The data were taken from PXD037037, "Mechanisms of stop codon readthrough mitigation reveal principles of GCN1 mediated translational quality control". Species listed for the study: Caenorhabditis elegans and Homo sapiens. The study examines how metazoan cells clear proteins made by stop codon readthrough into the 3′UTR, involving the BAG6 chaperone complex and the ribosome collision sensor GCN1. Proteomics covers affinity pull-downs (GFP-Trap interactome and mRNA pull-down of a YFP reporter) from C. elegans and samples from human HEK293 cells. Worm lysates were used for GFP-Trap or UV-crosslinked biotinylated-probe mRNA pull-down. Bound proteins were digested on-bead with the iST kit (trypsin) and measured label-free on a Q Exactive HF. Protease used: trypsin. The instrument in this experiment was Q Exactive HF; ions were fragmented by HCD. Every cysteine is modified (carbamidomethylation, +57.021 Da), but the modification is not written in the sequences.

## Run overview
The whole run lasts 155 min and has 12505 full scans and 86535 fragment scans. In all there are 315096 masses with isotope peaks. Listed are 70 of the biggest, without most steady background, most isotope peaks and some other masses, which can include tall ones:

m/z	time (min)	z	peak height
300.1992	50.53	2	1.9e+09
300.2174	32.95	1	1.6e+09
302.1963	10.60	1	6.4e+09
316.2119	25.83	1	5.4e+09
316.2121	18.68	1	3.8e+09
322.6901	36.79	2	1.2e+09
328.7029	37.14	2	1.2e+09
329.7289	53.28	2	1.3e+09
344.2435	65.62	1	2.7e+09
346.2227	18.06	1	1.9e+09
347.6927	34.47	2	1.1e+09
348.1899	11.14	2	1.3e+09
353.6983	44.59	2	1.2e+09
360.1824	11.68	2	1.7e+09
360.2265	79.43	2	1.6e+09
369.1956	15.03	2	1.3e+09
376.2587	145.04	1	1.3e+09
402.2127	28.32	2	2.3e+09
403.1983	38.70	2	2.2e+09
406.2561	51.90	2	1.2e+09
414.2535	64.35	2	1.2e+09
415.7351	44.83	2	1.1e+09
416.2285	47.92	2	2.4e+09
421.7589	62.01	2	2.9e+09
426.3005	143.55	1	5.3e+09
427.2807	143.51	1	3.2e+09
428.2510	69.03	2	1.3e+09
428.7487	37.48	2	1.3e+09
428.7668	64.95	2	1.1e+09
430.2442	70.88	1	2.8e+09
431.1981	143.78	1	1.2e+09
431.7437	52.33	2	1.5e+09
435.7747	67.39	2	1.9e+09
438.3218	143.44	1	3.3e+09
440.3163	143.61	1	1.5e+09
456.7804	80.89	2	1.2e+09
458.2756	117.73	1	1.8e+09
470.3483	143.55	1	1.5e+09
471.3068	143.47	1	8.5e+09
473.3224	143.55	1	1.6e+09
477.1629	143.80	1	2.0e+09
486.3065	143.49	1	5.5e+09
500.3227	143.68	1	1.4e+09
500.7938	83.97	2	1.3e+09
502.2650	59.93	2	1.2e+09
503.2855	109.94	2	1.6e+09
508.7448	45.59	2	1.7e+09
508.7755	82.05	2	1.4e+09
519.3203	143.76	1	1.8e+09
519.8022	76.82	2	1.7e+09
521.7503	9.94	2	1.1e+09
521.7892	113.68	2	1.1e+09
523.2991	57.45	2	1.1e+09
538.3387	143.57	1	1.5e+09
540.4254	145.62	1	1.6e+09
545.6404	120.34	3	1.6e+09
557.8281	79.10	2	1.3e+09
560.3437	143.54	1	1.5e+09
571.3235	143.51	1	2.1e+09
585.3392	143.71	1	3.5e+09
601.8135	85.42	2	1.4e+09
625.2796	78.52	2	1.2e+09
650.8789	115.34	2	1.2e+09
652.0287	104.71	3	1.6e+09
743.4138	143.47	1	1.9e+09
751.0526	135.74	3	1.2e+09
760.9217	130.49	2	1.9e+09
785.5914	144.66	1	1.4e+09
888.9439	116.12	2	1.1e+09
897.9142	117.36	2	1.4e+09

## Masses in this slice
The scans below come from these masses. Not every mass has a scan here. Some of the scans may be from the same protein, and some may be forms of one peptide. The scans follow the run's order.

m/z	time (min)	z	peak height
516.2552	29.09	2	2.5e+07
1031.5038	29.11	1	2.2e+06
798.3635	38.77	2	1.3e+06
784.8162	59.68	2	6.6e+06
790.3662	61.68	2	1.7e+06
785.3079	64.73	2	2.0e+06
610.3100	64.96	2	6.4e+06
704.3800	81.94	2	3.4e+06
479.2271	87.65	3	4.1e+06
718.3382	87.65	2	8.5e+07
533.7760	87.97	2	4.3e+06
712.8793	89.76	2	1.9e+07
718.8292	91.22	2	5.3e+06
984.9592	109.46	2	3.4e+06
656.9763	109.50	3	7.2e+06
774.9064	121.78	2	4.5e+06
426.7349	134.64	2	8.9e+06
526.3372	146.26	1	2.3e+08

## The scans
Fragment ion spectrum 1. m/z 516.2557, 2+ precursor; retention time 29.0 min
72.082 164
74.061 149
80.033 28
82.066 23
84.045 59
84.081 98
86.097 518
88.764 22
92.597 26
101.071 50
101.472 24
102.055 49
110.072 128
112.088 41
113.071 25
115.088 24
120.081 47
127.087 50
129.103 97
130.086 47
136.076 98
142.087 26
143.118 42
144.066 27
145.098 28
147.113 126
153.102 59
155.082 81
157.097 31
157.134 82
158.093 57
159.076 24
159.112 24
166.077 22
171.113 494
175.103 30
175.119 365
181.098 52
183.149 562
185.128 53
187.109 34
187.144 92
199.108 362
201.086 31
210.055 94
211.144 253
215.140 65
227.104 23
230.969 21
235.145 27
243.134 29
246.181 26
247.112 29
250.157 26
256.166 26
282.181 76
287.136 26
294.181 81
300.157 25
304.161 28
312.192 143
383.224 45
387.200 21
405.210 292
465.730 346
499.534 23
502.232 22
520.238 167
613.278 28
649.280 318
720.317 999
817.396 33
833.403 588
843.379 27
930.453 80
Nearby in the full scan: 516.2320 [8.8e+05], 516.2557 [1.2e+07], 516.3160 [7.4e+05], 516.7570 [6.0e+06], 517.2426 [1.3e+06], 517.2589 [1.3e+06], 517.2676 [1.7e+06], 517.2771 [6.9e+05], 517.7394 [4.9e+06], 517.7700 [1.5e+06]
Fragment annotation: 175.119 y1, 304.161 y2, 405.210 y3, 520.238 y4, 649.280 y5, 720.317 y6, 833.403 y7, 930.453 y8, 465.730 y8(2+), 199.108 b2, 312.192 b3, 158.093 y1-NH3, 287.136 y2-NH3, 387.200 y3-H2O, 502.232 y4-H2O, 181.098 b2-H2O, 294.181 b3-H2O, 74.061 a1, 171.113 a2, 157.134 int(LA-CO), 183.149 int(PL-CO), 185.128 int(LA), 201.086 int(AE), 211.144 int(PL), 282.181 int(PLA), 84.045 imm(E-H2O), 86.097 imm(L/I), 102.055 imm(E), 112.088 imm(R-NH3)
Sequence: TPLAEDTER
How sure: near certain, 99%

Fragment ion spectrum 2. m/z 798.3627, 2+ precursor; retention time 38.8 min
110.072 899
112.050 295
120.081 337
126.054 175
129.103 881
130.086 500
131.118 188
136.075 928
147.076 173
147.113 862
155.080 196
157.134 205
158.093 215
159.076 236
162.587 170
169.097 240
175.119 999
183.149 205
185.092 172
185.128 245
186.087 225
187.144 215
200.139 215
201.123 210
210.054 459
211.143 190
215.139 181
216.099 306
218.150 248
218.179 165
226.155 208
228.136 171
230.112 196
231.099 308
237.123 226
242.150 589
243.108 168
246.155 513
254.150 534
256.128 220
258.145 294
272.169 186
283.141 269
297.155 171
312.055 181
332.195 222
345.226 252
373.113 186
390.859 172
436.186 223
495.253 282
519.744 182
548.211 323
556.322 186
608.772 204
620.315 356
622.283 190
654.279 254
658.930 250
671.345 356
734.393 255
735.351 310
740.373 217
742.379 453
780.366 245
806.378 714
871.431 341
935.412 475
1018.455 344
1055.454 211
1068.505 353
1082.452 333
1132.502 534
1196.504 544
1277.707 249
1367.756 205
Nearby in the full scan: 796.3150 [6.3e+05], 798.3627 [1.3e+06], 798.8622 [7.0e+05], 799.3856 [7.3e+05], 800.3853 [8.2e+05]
Fragment annotation: 175.119 y1, 246.155 y2, 345.226 y3, 620.315 y5, 735.351 y6, 806.378 y7, 935.412 y8, 1082.452 y9, 1196.504 y10, 159.076 b2, 158.093 y1-NH3, 556.322 y5-CH4SO, 671.345 y6-CH4SO, 742.379 y7-CH4SO, 1018.455 y9-CH4SO, 1132.502 y10-CH4SO, 654.279 y11-NH3(2+), 254.150 b3-H2O
Sequence: GTLQNM[Oxidation]EADM[Oxidation]QVAR
How sure: near certain, 99%

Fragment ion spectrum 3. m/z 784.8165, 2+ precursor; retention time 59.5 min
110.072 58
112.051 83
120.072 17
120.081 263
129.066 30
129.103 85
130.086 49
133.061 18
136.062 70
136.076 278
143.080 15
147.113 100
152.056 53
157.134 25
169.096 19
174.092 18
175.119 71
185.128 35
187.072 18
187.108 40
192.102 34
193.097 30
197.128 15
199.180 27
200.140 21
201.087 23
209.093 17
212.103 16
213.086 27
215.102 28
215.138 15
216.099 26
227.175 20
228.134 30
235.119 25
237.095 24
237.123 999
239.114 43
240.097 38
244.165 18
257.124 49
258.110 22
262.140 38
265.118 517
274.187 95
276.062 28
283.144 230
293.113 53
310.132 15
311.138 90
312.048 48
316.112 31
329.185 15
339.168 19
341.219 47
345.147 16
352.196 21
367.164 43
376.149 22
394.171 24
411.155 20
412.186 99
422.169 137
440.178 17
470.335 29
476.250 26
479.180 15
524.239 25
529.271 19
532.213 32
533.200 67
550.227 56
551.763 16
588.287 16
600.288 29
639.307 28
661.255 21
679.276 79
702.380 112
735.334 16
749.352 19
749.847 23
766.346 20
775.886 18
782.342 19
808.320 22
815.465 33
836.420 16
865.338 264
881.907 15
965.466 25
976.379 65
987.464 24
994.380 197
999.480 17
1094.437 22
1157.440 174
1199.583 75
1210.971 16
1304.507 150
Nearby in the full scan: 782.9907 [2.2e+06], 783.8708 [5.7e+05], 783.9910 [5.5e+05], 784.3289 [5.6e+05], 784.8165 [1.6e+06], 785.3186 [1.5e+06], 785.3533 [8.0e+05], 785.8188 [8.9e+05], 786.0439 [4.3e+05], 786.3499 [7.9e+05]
Fragment annotation: 147.113 y1, 262.140 y2, 422.169 y3, 550.227 y4, 679.276 y5, 808.320 y6, 865.338 y7, 994.380 y8, 1157.440 y9, 1304.507 y10, 265.118 b2, 412.186 b3, 129.103 y1-H2O, 130.086 y1-NH3, 532.213 y4-H2O, 533.200 y4-NH3, 661.255 y5-H2O, 976.379 y8-H2O, 394.171 b3-H2O, 237.123 a2, 187.072 int(EG), 240.097 int(EQ-H2O), 258.110 int(EQ), 283.144 int(YF-CO), 293.113 int(YE), 311.138 int(YF), 316.112 int(EGE), 440.178 int(FYE), 479.180 int(YEGE), 120.081 imm(F), 136.076 imm(Y)
Sequence: TYFYEGEEQCDK
How sure: near certain, 99%

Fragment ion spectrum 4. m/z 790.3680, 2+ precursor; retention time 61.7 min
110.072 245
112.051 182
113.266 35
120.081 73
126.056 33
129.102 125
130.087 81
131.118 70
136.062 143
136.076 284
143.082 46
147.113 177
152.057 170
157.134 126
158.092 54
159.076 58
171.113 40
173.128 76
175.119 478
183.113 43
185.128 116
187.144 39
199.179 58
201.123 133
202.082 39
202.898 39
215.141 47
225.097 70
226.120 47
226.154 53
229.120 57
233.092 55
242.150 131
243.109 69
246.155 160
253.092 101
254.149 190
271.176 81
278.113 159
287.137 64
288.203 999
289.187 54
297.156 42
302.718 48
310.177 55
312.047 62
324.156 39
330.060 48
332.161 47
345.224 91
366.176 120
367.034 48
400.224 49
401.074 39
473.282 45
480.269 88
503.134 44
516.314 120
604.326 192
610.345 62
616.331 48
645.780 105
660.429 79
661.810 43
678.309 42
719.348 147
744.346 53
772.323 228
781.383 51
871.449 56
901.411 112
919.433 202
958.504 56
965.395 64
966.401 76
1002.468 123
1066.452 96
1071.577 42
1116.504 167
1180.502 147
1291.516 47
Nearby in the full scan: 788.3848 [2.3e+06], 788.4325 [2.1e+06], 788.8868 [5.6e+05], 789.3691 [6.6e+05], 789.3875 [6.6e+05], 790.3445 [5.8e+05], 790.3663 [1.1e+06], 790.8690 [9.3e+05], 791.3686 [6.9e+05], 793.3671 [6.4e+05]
Relative to scan 2, this peptide measures about 15.99 Da lighter. Recurring here: scan 2's b2, y1, y2 and y3. Moved by the same mass: that scan's y5 to 604.326, y6 to 719.348, y8 to 919.433, y9 to 1066.452, y10 to 1180.502.
Fragment annotation: 175.119 y1, 246.155 y2, 345.224 y3, 473.282 y4, 604.326 y5, 719.348 y6, 919.433 y8, 1066.452 y9, 1180.502 y10, 159.076 b2, 400.224 b4, 158.092 y1-NH3, 901.411 y8-H2O, 1002.468 y9-CH4SO, 1116.504 y10-CH4SO, 1291.516 y11-NH3, 645.780 y11-H2O(2+), 254.149 b3-H2O, 772.323 b7-H2O
Sequence: GTLQNM[Oxidation]EADMQVAR
How sure: near certain, 99%

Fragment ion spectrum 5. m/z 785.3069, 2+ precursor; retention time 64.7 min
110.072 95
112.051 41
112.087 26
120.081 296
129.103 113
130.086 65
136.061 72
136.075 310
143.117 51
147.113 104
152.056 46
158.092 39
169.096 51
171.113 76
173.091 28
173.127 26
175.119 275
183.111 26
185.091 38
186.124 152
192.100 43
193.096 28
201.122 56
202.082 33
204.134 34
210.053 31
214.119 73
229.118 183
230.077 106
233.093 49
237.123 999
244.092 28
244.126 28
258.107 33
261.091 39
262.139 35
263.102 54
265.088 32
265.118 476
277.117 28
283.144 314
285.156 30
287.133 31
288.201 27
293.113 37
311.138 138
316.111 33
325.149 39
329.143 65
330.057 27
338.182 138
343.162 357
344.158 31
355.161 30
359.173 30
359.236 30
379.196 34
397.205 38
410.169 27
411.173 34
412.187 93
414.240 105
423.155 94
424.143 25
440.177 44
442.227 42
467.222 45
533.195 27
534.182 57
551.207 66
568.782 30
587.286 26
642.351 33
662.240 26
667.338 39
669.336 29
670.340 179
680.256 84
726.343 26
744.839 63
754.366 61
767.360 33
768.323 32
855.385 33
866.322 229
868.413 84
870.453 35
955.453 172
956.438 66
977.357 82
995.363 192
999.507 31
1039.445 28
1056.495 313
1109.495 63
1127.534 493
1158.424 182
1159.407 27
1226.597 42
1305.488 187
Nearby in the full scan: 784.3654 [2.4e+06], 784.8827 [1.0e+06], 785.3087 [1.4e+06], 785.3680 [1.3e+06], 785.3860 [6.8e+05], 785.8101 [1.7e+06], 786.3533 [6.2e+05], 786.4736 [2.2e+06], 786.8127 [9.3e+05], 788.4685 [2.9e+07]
Against scan 3, the neutral mass is about 0.98 Da heavier. The peaks in common include scan 3's b2, b3, y1 and y2. Shifted by that mass: that scan's y4 to 551.207, y5 to 680.256, y7 to 866.322, y8 to 995.363, y9 to 1158.424.
Fragment annotation: 147.113 y1, 262.139 y2, 551.207 y4, 680.256 y5, 866.322 y7, 995.363 y8, 1158.424 y9, 1305.488 y10, 265.118 b2, 412.187 b3, 129.103 y1-H2O, 130.086 y1-NH3, 244.126 y2-H2O, 534.182 y4-NH3, 662.240 y5-H2O, 977.357 y8-H2O, 237.123 a2, 120.081 imm(F), 136.075 imm(Y)
Sequence: TYFYEGEEQ[Deamidated]CDK
How sure: very likely, 90%

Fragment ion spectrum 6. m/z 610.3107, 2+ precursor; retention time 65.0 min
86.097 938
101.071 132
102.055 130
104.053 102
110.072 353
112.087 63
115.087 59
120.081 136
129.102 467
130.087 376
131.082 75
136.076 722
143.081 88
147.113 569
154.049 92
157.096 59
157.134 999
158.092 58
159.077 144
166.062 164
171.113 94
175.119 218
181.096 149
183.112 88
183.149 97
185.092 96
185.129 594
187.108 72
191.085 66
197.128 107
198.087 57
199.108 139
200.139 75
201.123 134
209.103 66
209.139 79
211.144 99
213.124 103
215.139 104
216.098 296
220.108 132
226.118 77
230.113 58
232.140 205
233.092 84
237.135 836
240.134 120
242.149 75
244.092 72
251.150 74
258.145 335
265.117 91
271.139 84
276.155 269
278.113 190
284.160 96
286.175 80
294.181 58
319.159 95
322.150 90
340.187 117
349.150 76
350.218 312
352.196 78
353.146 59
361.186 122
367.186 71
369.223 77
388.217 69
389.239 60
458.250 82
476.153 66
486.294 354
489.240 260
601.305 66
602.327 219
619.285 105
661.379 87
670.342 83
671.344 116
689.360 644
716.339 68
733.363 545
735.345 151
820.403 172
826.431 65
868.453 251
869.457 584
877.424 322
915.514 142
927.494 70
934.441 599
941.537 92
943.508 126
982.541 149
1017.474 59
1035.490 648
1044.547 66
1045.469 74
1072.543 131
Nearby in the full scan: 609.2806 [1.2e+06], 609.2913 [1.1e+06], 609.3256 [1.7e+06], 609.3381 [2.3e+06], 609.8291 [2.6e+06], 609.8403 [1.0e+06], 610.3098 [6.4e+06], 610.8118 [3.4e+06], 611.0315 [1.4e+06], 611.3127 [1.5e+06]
Fragment annotation: 175.119 y1, 232.140 y2, 361.186 y3, 489.240 y4, 602.327 y5, 689.360 y6, 820.403 y7, 877.424 y8, 934.441 y9, 1035.490 y10, 185.129 b2, 286.175 b3, 158.092 y1-NH3, 671.344 y6-H2O, 1017.474 y10-H2O, 157.134 a2, 601.305 p-H2O(2+), 198.087 int(TGG-H2O), 216.098 int(TGG), 86.097 imm(L/I), 101.071 imm(Q), 102.055 imm(E), 104.053 imm(M), 112.087 imm(R-NH3)
Sequence: ALTGGMSLQEGR
How sure: near certain, 99%

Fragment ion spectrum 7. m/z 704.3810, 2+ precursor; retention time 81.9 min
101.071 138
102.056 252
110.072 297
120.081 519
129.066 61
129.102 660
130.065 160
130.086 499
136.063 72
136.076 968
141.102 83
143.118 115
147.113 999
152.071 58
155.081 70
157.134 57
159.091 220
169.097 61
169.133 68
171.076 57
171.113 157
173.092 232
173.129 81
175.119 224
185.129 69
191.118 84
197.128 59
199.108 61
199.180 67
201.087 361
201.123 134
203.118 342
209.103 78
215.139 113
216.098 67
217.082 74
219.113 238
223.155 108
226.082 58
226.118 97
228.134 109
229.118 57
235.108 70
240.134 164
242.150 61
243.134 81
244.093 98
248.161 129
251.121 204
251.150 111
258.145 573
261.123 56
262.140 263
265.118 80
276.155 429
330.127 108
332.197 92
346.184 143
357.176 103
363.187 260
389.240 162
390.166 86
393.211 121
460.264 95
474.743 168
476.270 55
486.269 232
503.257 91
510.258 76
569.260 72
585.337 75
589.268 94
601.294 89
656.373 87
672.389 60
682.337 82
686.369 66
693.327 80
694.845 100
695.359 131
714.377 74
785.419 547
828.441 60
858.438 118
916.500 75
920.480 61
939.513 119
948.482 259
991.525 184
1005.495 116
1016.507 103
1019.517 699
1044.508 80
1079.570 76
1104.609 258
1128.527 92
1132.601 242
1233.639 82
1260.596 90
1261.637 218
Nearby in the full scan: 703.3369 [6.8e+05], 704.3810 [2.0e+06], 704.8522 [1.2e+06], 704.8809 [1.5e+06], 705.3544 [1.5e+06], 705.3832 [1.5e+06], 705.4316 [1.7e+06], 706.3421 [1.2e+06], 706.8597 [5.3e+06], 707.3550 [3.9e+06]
Fragment annotation: 147.113 y1, 276.155 y2, 389.240 y3, 486.269 b4, 585.337 b5, 656.373 b6, 785.419 b7, 393.211 b7(2+), 948.482 b8, 474.743 b8(2+), 1019.517 b9, 510.258 b9(2+), 1132.601 b10, 1261.637 b11, 129.102 y1-H2O, 130.086 y1-NH3, 258.145 y2-H2O, 1233.639 y11-H2O, 920.480 a8, 991.525 a9, 1104.609 a10, 102.056 imm(E), 136.076 imm(Y)
Sequence: RTLDVAEYAIEK
How sure: near certain, 99%

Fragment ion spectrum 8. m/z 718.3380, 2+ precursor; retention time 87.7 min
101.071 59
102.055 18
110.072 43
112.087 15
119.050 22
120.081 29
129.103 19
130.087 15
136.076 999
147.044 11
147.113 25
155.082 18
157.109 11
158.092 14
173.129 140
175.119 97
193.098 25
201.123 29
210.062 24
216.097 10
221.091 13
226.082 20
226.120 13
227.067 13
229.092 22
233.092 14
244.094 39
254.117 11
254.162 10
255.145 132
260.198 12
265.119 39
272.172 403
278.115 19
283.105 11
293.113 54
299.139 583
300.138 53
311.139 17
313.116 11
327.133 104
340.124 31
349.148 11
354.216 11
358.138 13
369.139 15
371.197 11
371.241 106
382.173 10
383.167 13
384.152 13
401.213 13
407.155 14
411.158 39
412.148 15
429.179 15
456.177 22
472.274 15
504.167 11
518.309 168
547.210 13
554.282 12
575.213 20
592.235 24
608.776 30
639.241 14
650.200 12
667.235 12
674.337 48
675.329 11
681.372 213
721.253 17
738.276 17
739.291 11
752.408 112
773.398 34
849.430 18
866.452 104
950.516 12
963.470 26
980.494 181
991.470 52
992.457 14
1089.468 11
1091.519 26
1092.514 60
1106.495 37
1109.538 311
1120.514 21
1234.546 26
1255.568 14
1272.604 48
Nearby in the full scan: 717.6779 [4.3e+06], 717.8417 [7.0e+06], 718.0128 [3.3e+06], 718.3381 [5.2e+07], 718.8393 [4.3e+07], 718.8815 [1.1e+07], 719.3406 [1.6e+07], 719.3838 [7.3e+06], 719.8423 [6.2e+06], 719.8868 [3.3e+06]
Fragment annotation: 175.119 y1, 272.172 y2, 371.241 y3, 518.309 y4, 681.372 y5, 752.408 y6, 866.452 y7, 980.494 y8, 1109.538 y9, 1272.604 y10, 327.133 b2, 456.177 b3, 157.109 y1-H2O, 158.092 y1-NH3, 254.162 y2-H2O, 255.145 y2-NH3, 354.216 y3-NH3, 849.430 y7-NH3, 963.470 y8-NH3, 1091.519 y9-H2O, 1092.514 y9-NH3, 1255.568 y10-NH3, 667.235 b5-NH3, 738.276 b6-NH3, 299.139 a2, 216.097 int(EN-CO), 226.082 int(EN-H2O), 229.092 int(NN), 244.094 int(EN), 265.119 int(YE-CO), 293.113 int(YE), 311.139 int(YF), 340.124 int(ENN-H2O), 349.148 int(NAY), 358.138 int(ENN), 407.155 int(YEN), 102.055 imm(E), 112.087 imm(R-NH3), 120.081 imm(F), 136.076 imm(Y)
Sequence: YYENNAYFVPR
How sure: near certain, 99%

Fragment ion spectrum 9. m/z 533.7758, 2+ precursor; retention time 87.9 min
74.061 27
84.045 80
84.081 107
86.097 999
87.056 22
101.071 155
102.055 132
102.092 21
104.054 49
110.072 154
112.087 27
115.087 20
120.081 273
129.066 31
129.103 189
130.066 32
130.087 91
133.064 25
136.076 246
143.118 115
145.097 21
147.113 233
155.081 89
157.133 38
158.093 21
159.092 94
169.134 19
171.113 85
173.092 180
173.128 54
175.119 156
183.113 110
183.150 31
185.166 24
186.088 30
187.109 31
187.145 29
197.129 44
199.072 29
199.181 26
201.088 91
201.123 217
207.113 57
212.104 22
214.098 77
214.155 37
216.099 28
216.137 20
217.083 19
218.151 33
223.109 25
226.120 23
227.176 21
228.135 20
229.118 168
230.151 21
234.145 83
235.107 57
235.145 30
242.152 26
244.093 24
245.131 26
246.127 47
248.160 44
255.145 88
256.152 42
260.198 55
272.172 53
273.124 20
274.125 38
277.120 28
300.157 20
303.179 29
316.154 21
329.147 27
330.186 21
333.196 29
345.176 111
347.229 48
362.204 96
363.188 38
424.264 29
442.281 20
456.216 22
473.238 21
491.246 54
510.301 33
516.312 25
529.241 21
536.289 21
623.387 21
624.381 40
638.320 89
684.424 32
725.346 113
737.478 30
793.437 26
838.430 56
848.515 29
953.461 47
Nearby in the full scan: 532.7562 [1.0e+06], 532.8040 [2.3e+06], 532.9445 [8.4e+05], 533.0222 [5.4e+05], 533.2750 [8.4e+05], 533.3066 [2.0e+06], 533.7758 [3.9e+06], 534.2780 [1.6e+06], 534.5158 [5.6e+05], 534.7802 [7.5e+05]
Fragment annotation: 147.113 y1, 248.160 y2, 362.204 y3, 491.246 y4, 246.127 y4(2+), 638.320 y5, 725.346 y6, 838.430 y7, 953.461 y8, 229.118 b2, 129.103 y1-H2O, 130.087 y1-NH3, 230.151 y2-H2O, 345.176 y3-NH3, 473.238 y4-H2O, 201.123 a2, 74.061 imm(T), 84.045 imm(E-H2O), 84.081 imm(K-NH3), 86.097 imm(L/I), 87.056 imm(N), 102.055 imm(E), 120.081 imm(F)
Sequence: LDLSFENTK
How sure: near certain, 99%

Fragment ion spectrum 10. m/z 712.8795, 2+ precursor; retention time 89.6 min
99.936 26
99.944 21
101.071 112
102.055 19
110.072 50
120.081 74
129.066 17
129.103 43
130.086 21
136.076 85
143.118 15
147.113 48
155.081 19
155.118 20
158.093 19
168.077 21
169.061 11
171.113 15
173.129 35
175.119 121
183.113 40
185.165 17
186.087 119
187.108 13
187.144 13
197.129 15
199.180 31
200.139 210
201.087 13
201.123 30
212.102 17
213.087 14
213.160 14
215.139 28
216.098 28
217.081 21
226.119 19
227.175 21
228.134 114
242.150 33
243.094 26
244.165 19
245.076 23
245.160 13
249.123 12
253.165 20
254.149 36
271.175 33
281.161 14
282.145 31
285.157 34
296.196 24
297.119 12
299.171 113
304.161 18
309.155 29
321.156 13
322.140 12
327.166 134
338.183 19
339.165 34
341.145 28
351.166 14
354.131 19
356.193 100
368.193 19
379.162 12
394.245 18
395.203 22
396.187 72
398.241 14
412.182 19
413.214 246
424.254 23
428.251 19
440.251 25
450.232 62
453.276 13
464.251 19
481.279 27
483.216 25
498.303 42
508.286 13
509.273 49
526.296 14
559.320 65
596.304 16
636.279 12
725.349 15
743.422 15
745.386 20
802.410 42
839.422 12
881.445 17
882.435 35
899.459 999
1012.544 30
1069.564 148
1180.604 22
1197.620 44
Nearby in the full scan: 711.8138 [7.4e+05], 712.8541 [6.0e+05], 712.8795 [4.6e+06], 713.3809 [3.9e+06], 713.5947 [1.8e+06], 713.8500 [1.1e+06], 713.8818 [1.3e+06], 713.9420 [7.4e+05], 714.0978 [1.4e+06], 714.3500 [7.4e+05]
Fragment annotation: 175.119 y1, 304.161 y2, 559.320 y5, 745.386 y7, 802.410 y8, 899.459 y9, 450.232 y9(2+), 1012.544 y10, 1069.564 y11, 1197.620 y12, 228.134 b2, 356.193 b3, 413.214 b4, 526.296 b5, 158.093 y1-NH3, 881.445 y9-H2O, 882.435 y9-NH3, 1180.604 y12-NH3, 338.183 b3-H2O, 339.165 b3-NH3, 395.203 b4-H2O, 396.187 b4-NH3, 508.286 b5-H2O, 509.273 b5-NH3, 200.139 a2, 498.303 a5, 143.118 int(GI-CO), 155.081 int(PG), 171.113 int(GI), 186.087 int(QG), 201.087 int(EA), 212.102 int(PGG), 242.150 int(LQ), 299.171 int(LQG), 341.145 int(PGGE), 412.182 int(PGGEA), 101.071 imm(Q), 102.055 imm(E)
Sequence: NLQGIPGGEAALER
How sure: near certain, 99%

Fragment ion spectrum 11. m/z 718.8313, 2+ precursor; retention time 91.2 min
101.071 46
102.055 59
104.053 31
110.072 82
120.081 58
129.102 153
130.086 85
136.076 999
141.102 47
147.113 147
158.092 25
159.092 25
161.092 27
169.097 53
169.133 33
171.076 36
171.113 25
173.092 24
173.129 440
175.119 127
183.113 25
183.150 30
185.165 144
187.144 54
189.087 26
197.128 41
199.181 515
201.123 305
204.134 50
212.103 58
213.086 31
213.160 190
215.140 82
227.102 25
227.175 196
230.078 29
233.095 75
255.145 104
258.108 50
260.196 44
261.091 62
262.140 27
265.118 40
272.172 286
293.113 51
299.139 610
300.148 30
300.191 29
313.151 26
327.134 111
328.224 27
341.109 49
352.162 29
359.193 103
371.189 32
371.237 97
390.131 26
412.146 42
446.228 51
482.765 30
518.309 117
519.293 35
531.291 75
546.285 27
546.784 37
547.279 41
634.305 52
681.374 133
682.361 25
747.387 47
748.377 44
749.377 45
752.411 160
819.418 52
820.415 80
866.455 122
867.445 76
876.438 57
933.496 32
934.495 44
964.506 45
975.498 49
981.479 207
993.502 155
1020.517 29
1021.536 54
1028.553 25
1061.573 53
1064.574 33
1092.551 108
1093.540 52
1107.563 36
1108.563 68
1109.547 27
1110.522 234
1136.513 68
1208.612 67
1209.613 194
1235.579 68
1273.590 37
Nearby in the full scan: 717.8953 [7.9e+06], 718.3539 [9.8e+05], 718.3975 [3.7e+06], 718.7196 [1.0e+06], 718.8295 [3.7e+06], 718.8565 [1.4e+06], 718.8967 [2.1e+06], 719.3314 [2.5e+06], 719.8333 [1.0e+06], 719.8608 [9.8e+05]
Relative to scan 8, the neutral mass is about 0.99 Da heavier. The peaks in common include that scan's b2, y1, y2, y3, y4, y5, y6 and y7. Moved by the same mass: scan 8's y8 to 981.479, y9 to 1110.522, y10 to 1273.590.
Fragment annotation: 175.119 y1, 272.172 y2, 371.237 y3, 518.309 y4, 681.374 y5, 752.411 y6, 866.455 y7, 981.479 y8, 1110.522 y9, 1273.590 y10, 327.134 b2, 158.092 y1-NH3, 255.145 y2-NH3, 299.139 a2, 102.055 imm(E), 120.081 imm(F), 136.076 imm(Y)
Sequence: YYEN[Deamidated]NAYFVPR
How sure: very likely, 85%
Close rivals: YYENN[Deamidated]AYFVPR [long shot, 10%]
The peaks do not settle the modification site.

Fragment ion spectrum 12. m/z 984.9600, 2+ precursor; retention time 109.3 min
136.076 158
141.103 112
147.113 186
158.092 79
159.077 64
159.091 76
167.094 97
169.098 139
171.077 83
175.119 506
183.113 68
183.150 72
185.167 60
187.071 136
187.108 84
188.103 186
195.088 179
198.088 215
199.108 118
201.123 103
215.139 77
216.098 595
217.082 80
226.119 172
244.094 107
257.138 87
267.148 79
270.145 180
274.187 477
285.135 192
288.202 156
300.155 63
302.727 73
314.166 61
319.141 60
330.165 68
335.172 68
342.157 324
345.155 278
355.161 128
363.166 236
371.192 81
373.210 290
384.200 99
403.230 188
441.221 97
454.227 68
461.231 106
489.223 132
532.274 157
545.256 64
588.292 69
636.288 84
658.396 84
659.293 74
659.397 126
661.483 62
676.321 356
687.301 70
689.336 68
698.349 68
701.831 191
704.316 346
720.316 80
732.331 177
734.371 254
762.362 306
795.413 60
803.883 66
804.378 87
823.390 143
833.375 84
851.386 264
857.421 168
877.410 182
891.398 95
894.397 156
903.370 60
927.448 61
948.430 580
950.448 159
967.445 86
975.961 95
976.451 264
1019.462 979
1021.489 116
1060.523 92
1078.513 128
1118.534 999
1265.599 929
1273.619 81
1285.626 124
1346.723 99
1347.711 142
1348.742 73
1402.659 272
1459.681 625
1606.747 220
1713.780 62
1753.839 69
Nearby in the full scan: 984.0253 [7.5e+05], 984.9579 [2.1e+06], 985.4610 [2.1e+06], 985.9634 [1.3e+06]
Fragment annotation: 175.119 y1, 274.187 y2, 403.230 y3, 532.274 y4, 762.362 y6, 891.398 y7, 948.430 y8, 1019.462 y9, 1118.534 y10, 1265.599 y11, 1402.659 y12, 701.831 y12(2+), 1459.681 y13, 1606.747 y14, 803.883 y14(2+), 877.410 y15(2+), 216.098 b2, 363.166 b3, 704.316 b6, 851.386 b7, 950.448 b8, 1021.489 b9, 1078.513 b10, 158.092 y1-NH3, 198.088 b2-H2O, 345.155 b3-H2O, 833.375 b7-H2O, 188.103 a2, 335.172 a3, 676.321 a6, 823.390 a7, 975.961 p-H2O(2+), 976.451 p-NH3(2+), 159.077 int(GE-CO), 167.094 int(GH-CO), 187.071 int(GE), 195.088 int(GH), 257.138 int(HF-CO), 285.135 int(HF), 342.157 int(FGH), 489.223 int(FFGH), 804.378 y14(2+)+i
Sequence: NTFFGHFVAGETEEEVR
How sure: near certain, 99%

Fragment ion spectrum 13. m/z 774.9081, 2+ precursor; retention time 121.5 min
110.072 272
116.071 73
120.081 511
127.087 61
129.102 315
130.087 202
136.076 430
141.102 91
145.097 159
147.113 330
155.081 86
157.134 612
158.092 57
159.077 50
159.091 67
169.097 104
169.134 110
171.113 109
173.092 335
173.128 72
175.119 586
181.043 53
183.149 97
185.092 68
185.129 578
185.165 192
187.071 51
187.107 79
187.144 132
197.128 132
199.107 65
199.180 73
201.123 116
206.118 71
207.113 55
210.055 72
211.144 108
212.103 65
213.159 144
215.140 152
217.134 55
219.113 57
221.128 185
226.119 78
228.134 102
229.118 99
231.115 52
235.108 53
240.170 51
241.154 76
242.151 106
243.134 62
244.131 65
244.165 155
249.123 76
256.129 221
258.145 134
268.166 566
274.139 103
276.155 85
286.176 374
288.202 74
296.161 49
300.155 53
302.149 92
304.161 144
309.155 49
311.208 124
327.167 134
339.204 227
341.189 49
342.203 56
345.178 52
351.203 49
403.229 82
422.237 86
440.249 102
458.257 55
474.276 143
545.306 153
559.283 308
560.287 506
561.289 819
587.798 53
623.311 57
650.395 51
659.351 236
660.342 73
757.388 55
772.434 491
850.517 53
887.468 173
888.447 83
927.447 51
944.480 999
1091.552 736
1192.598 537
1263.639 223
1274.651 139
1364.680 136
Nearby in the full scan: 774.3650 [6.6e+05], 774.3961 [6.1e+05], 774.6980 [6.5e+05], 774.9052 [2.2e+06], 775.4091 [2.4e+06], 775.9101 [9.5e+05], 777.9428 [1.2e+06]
Fragment annotation: 175.119 y1, 304.161 y2, 403.229 y3, 545.306 y5, 659.351 y6, 772.434 y7, 887.468 y8, 944.480 y9, 1091.552 y10, 1192.598 y11, 1263.639 y12, 1364.680 y13, 185.129 b2, 286.176 b3, 458.257 b5, 158.092 y1-NH3, 927.447 y9-NH3, 587.798 y11-H2O(2+), 623.311 y12-H2O(2+), 268.166 b3-H2O, 339.204 b4-H2O, 440.249 b5-H2O, 157.134 a2, 145.097 int(TA-CO), 155.081 int(TA-H2O), 171.113 int(AV), 173.092 int(TA), 187.144 int(LT-CO), 197.128 int(LT-H2O), 201.123 int(DL-CO), 215.140 int(LT), 221.128 int(TF-CO), 228.134 int(LN), 229.118 int(DL), 231.115 int(TF-H2O), 242.151 int(AAV), 249.123 int(TF), 256.129 int(TAT-H2O), 274.139 int(TAT), 300.155 int(AVE), 120.081 imm(F)
Sequence: ALTATFGDLNAAVER
How sure: near certain, 99%

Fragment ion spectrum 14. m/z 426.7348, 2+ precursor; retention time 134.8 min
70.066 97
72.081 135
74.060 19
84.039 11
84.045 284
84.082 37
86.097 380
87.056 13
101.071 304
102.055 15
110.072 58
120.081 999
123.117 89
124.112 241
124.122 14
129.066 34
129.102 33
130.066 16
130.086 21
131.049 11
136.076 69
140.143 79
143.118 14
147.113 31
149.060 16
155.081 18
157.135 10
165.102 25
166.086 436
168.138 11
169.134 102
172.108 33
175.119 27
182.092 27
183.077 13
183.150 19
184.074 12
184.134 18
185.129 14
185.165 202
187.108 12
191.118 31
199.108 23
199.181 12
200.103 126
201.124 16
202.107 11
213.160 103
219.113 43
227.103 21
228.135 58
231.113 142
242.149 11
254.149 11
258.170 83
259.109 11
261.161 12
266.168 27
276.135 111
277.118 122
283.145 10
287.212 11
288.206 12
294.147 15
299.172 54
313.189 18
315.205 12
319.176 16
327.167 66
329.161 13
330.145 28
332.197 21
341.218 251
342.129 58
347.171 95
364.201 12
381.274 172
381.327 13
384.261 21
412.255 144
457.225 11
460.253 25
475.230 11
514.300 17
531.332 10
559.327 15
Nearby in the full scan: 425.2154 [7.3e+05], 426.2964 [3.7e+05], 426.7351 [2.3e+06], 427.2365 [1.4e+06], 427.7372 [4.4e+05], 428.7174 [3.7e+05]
Fragment annotation: 147.113 y1, 294.147 y2, 219.113 b2, 332.197 b3, 559.327 b5, 129.102 y1-H2O, 130.086 y1-NH3, 191.118 a2, 531.332 a5, 299.172 int(ALN), 341.218 int(LNL), 412.255 int(ALNL), 84.082 imm(K-NH3), 86.097 imm(L/I), 87.056 imm(N), 120.081 imm(F)
Sequence: FALNLM[Oxidation]K
How sure: likely, 75%

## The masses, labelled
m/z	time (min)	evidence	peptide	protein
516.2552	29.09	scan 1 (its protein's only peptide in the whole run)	TPLAEDTER	laat-1 (rests on one peptide)
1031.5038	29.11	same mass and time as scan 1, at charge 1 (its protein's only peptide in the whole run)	TPLAEDTER	laat-1 (rests on one peptide)
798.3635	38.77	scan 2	GTLQNM[Oxidation]EADM[Oxidation]QVAR	prdh-1
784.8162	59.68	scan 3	TYFYEGEEQCDK	prdh-1
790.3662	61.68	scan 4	GTLQNM[Oxidation]EADMQVAR	prdh-1
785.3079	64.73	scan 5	TYFYEGEEQ[Deamidated]CDK	prdh-1
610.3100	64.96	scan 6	ALTGGMSLQEGR	prdh-1
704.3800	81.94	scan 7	RTLDVAEYAIEK	prdh-1
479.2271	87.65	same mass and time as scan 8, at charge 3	YYENNAYFVPR	ndua-12
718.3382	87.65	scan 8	YYENNAYFVPR	ndua-12
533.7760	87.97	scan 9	LDLSFENTK	prdh-1
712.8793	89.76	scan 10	NLQGIPGGEAALER	ubql-1
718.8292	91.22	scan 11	YYEN[Deamidated]NAYFVPR (site uncertain)	ndua-12
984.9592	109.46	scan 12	NTFFGHFVAGETEEEVR	prdh-1
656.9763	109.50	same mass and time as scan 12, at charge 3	NTFFGHFVAGETEEEVR	prdh-1
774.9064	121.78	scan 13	ALTATFGDLNAAVER	ubql-1
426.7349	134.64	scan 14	FALNLM[Oxidation]K (uncertain)	prdh-1, if the peptide is right
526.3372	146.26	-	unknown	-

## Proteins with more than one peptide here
- Scans 2, 3, 4, 5, 6, 7, 9 and 12: 6 peptides of Proline dehydrogenase 1, mitochondrial (prdh-1, O45228). These scans cover residues 57-65, 117-133, 213-224, 275-286, 373-384 and 429-442 of its 616 residues. Scan 14 may belong here too.
- Scans 10 and 13: 2 peptides of Ubiquilin (ubql-1, G5EFF7). These scans cover residues 210-223 and 483-497 of its 502 residues.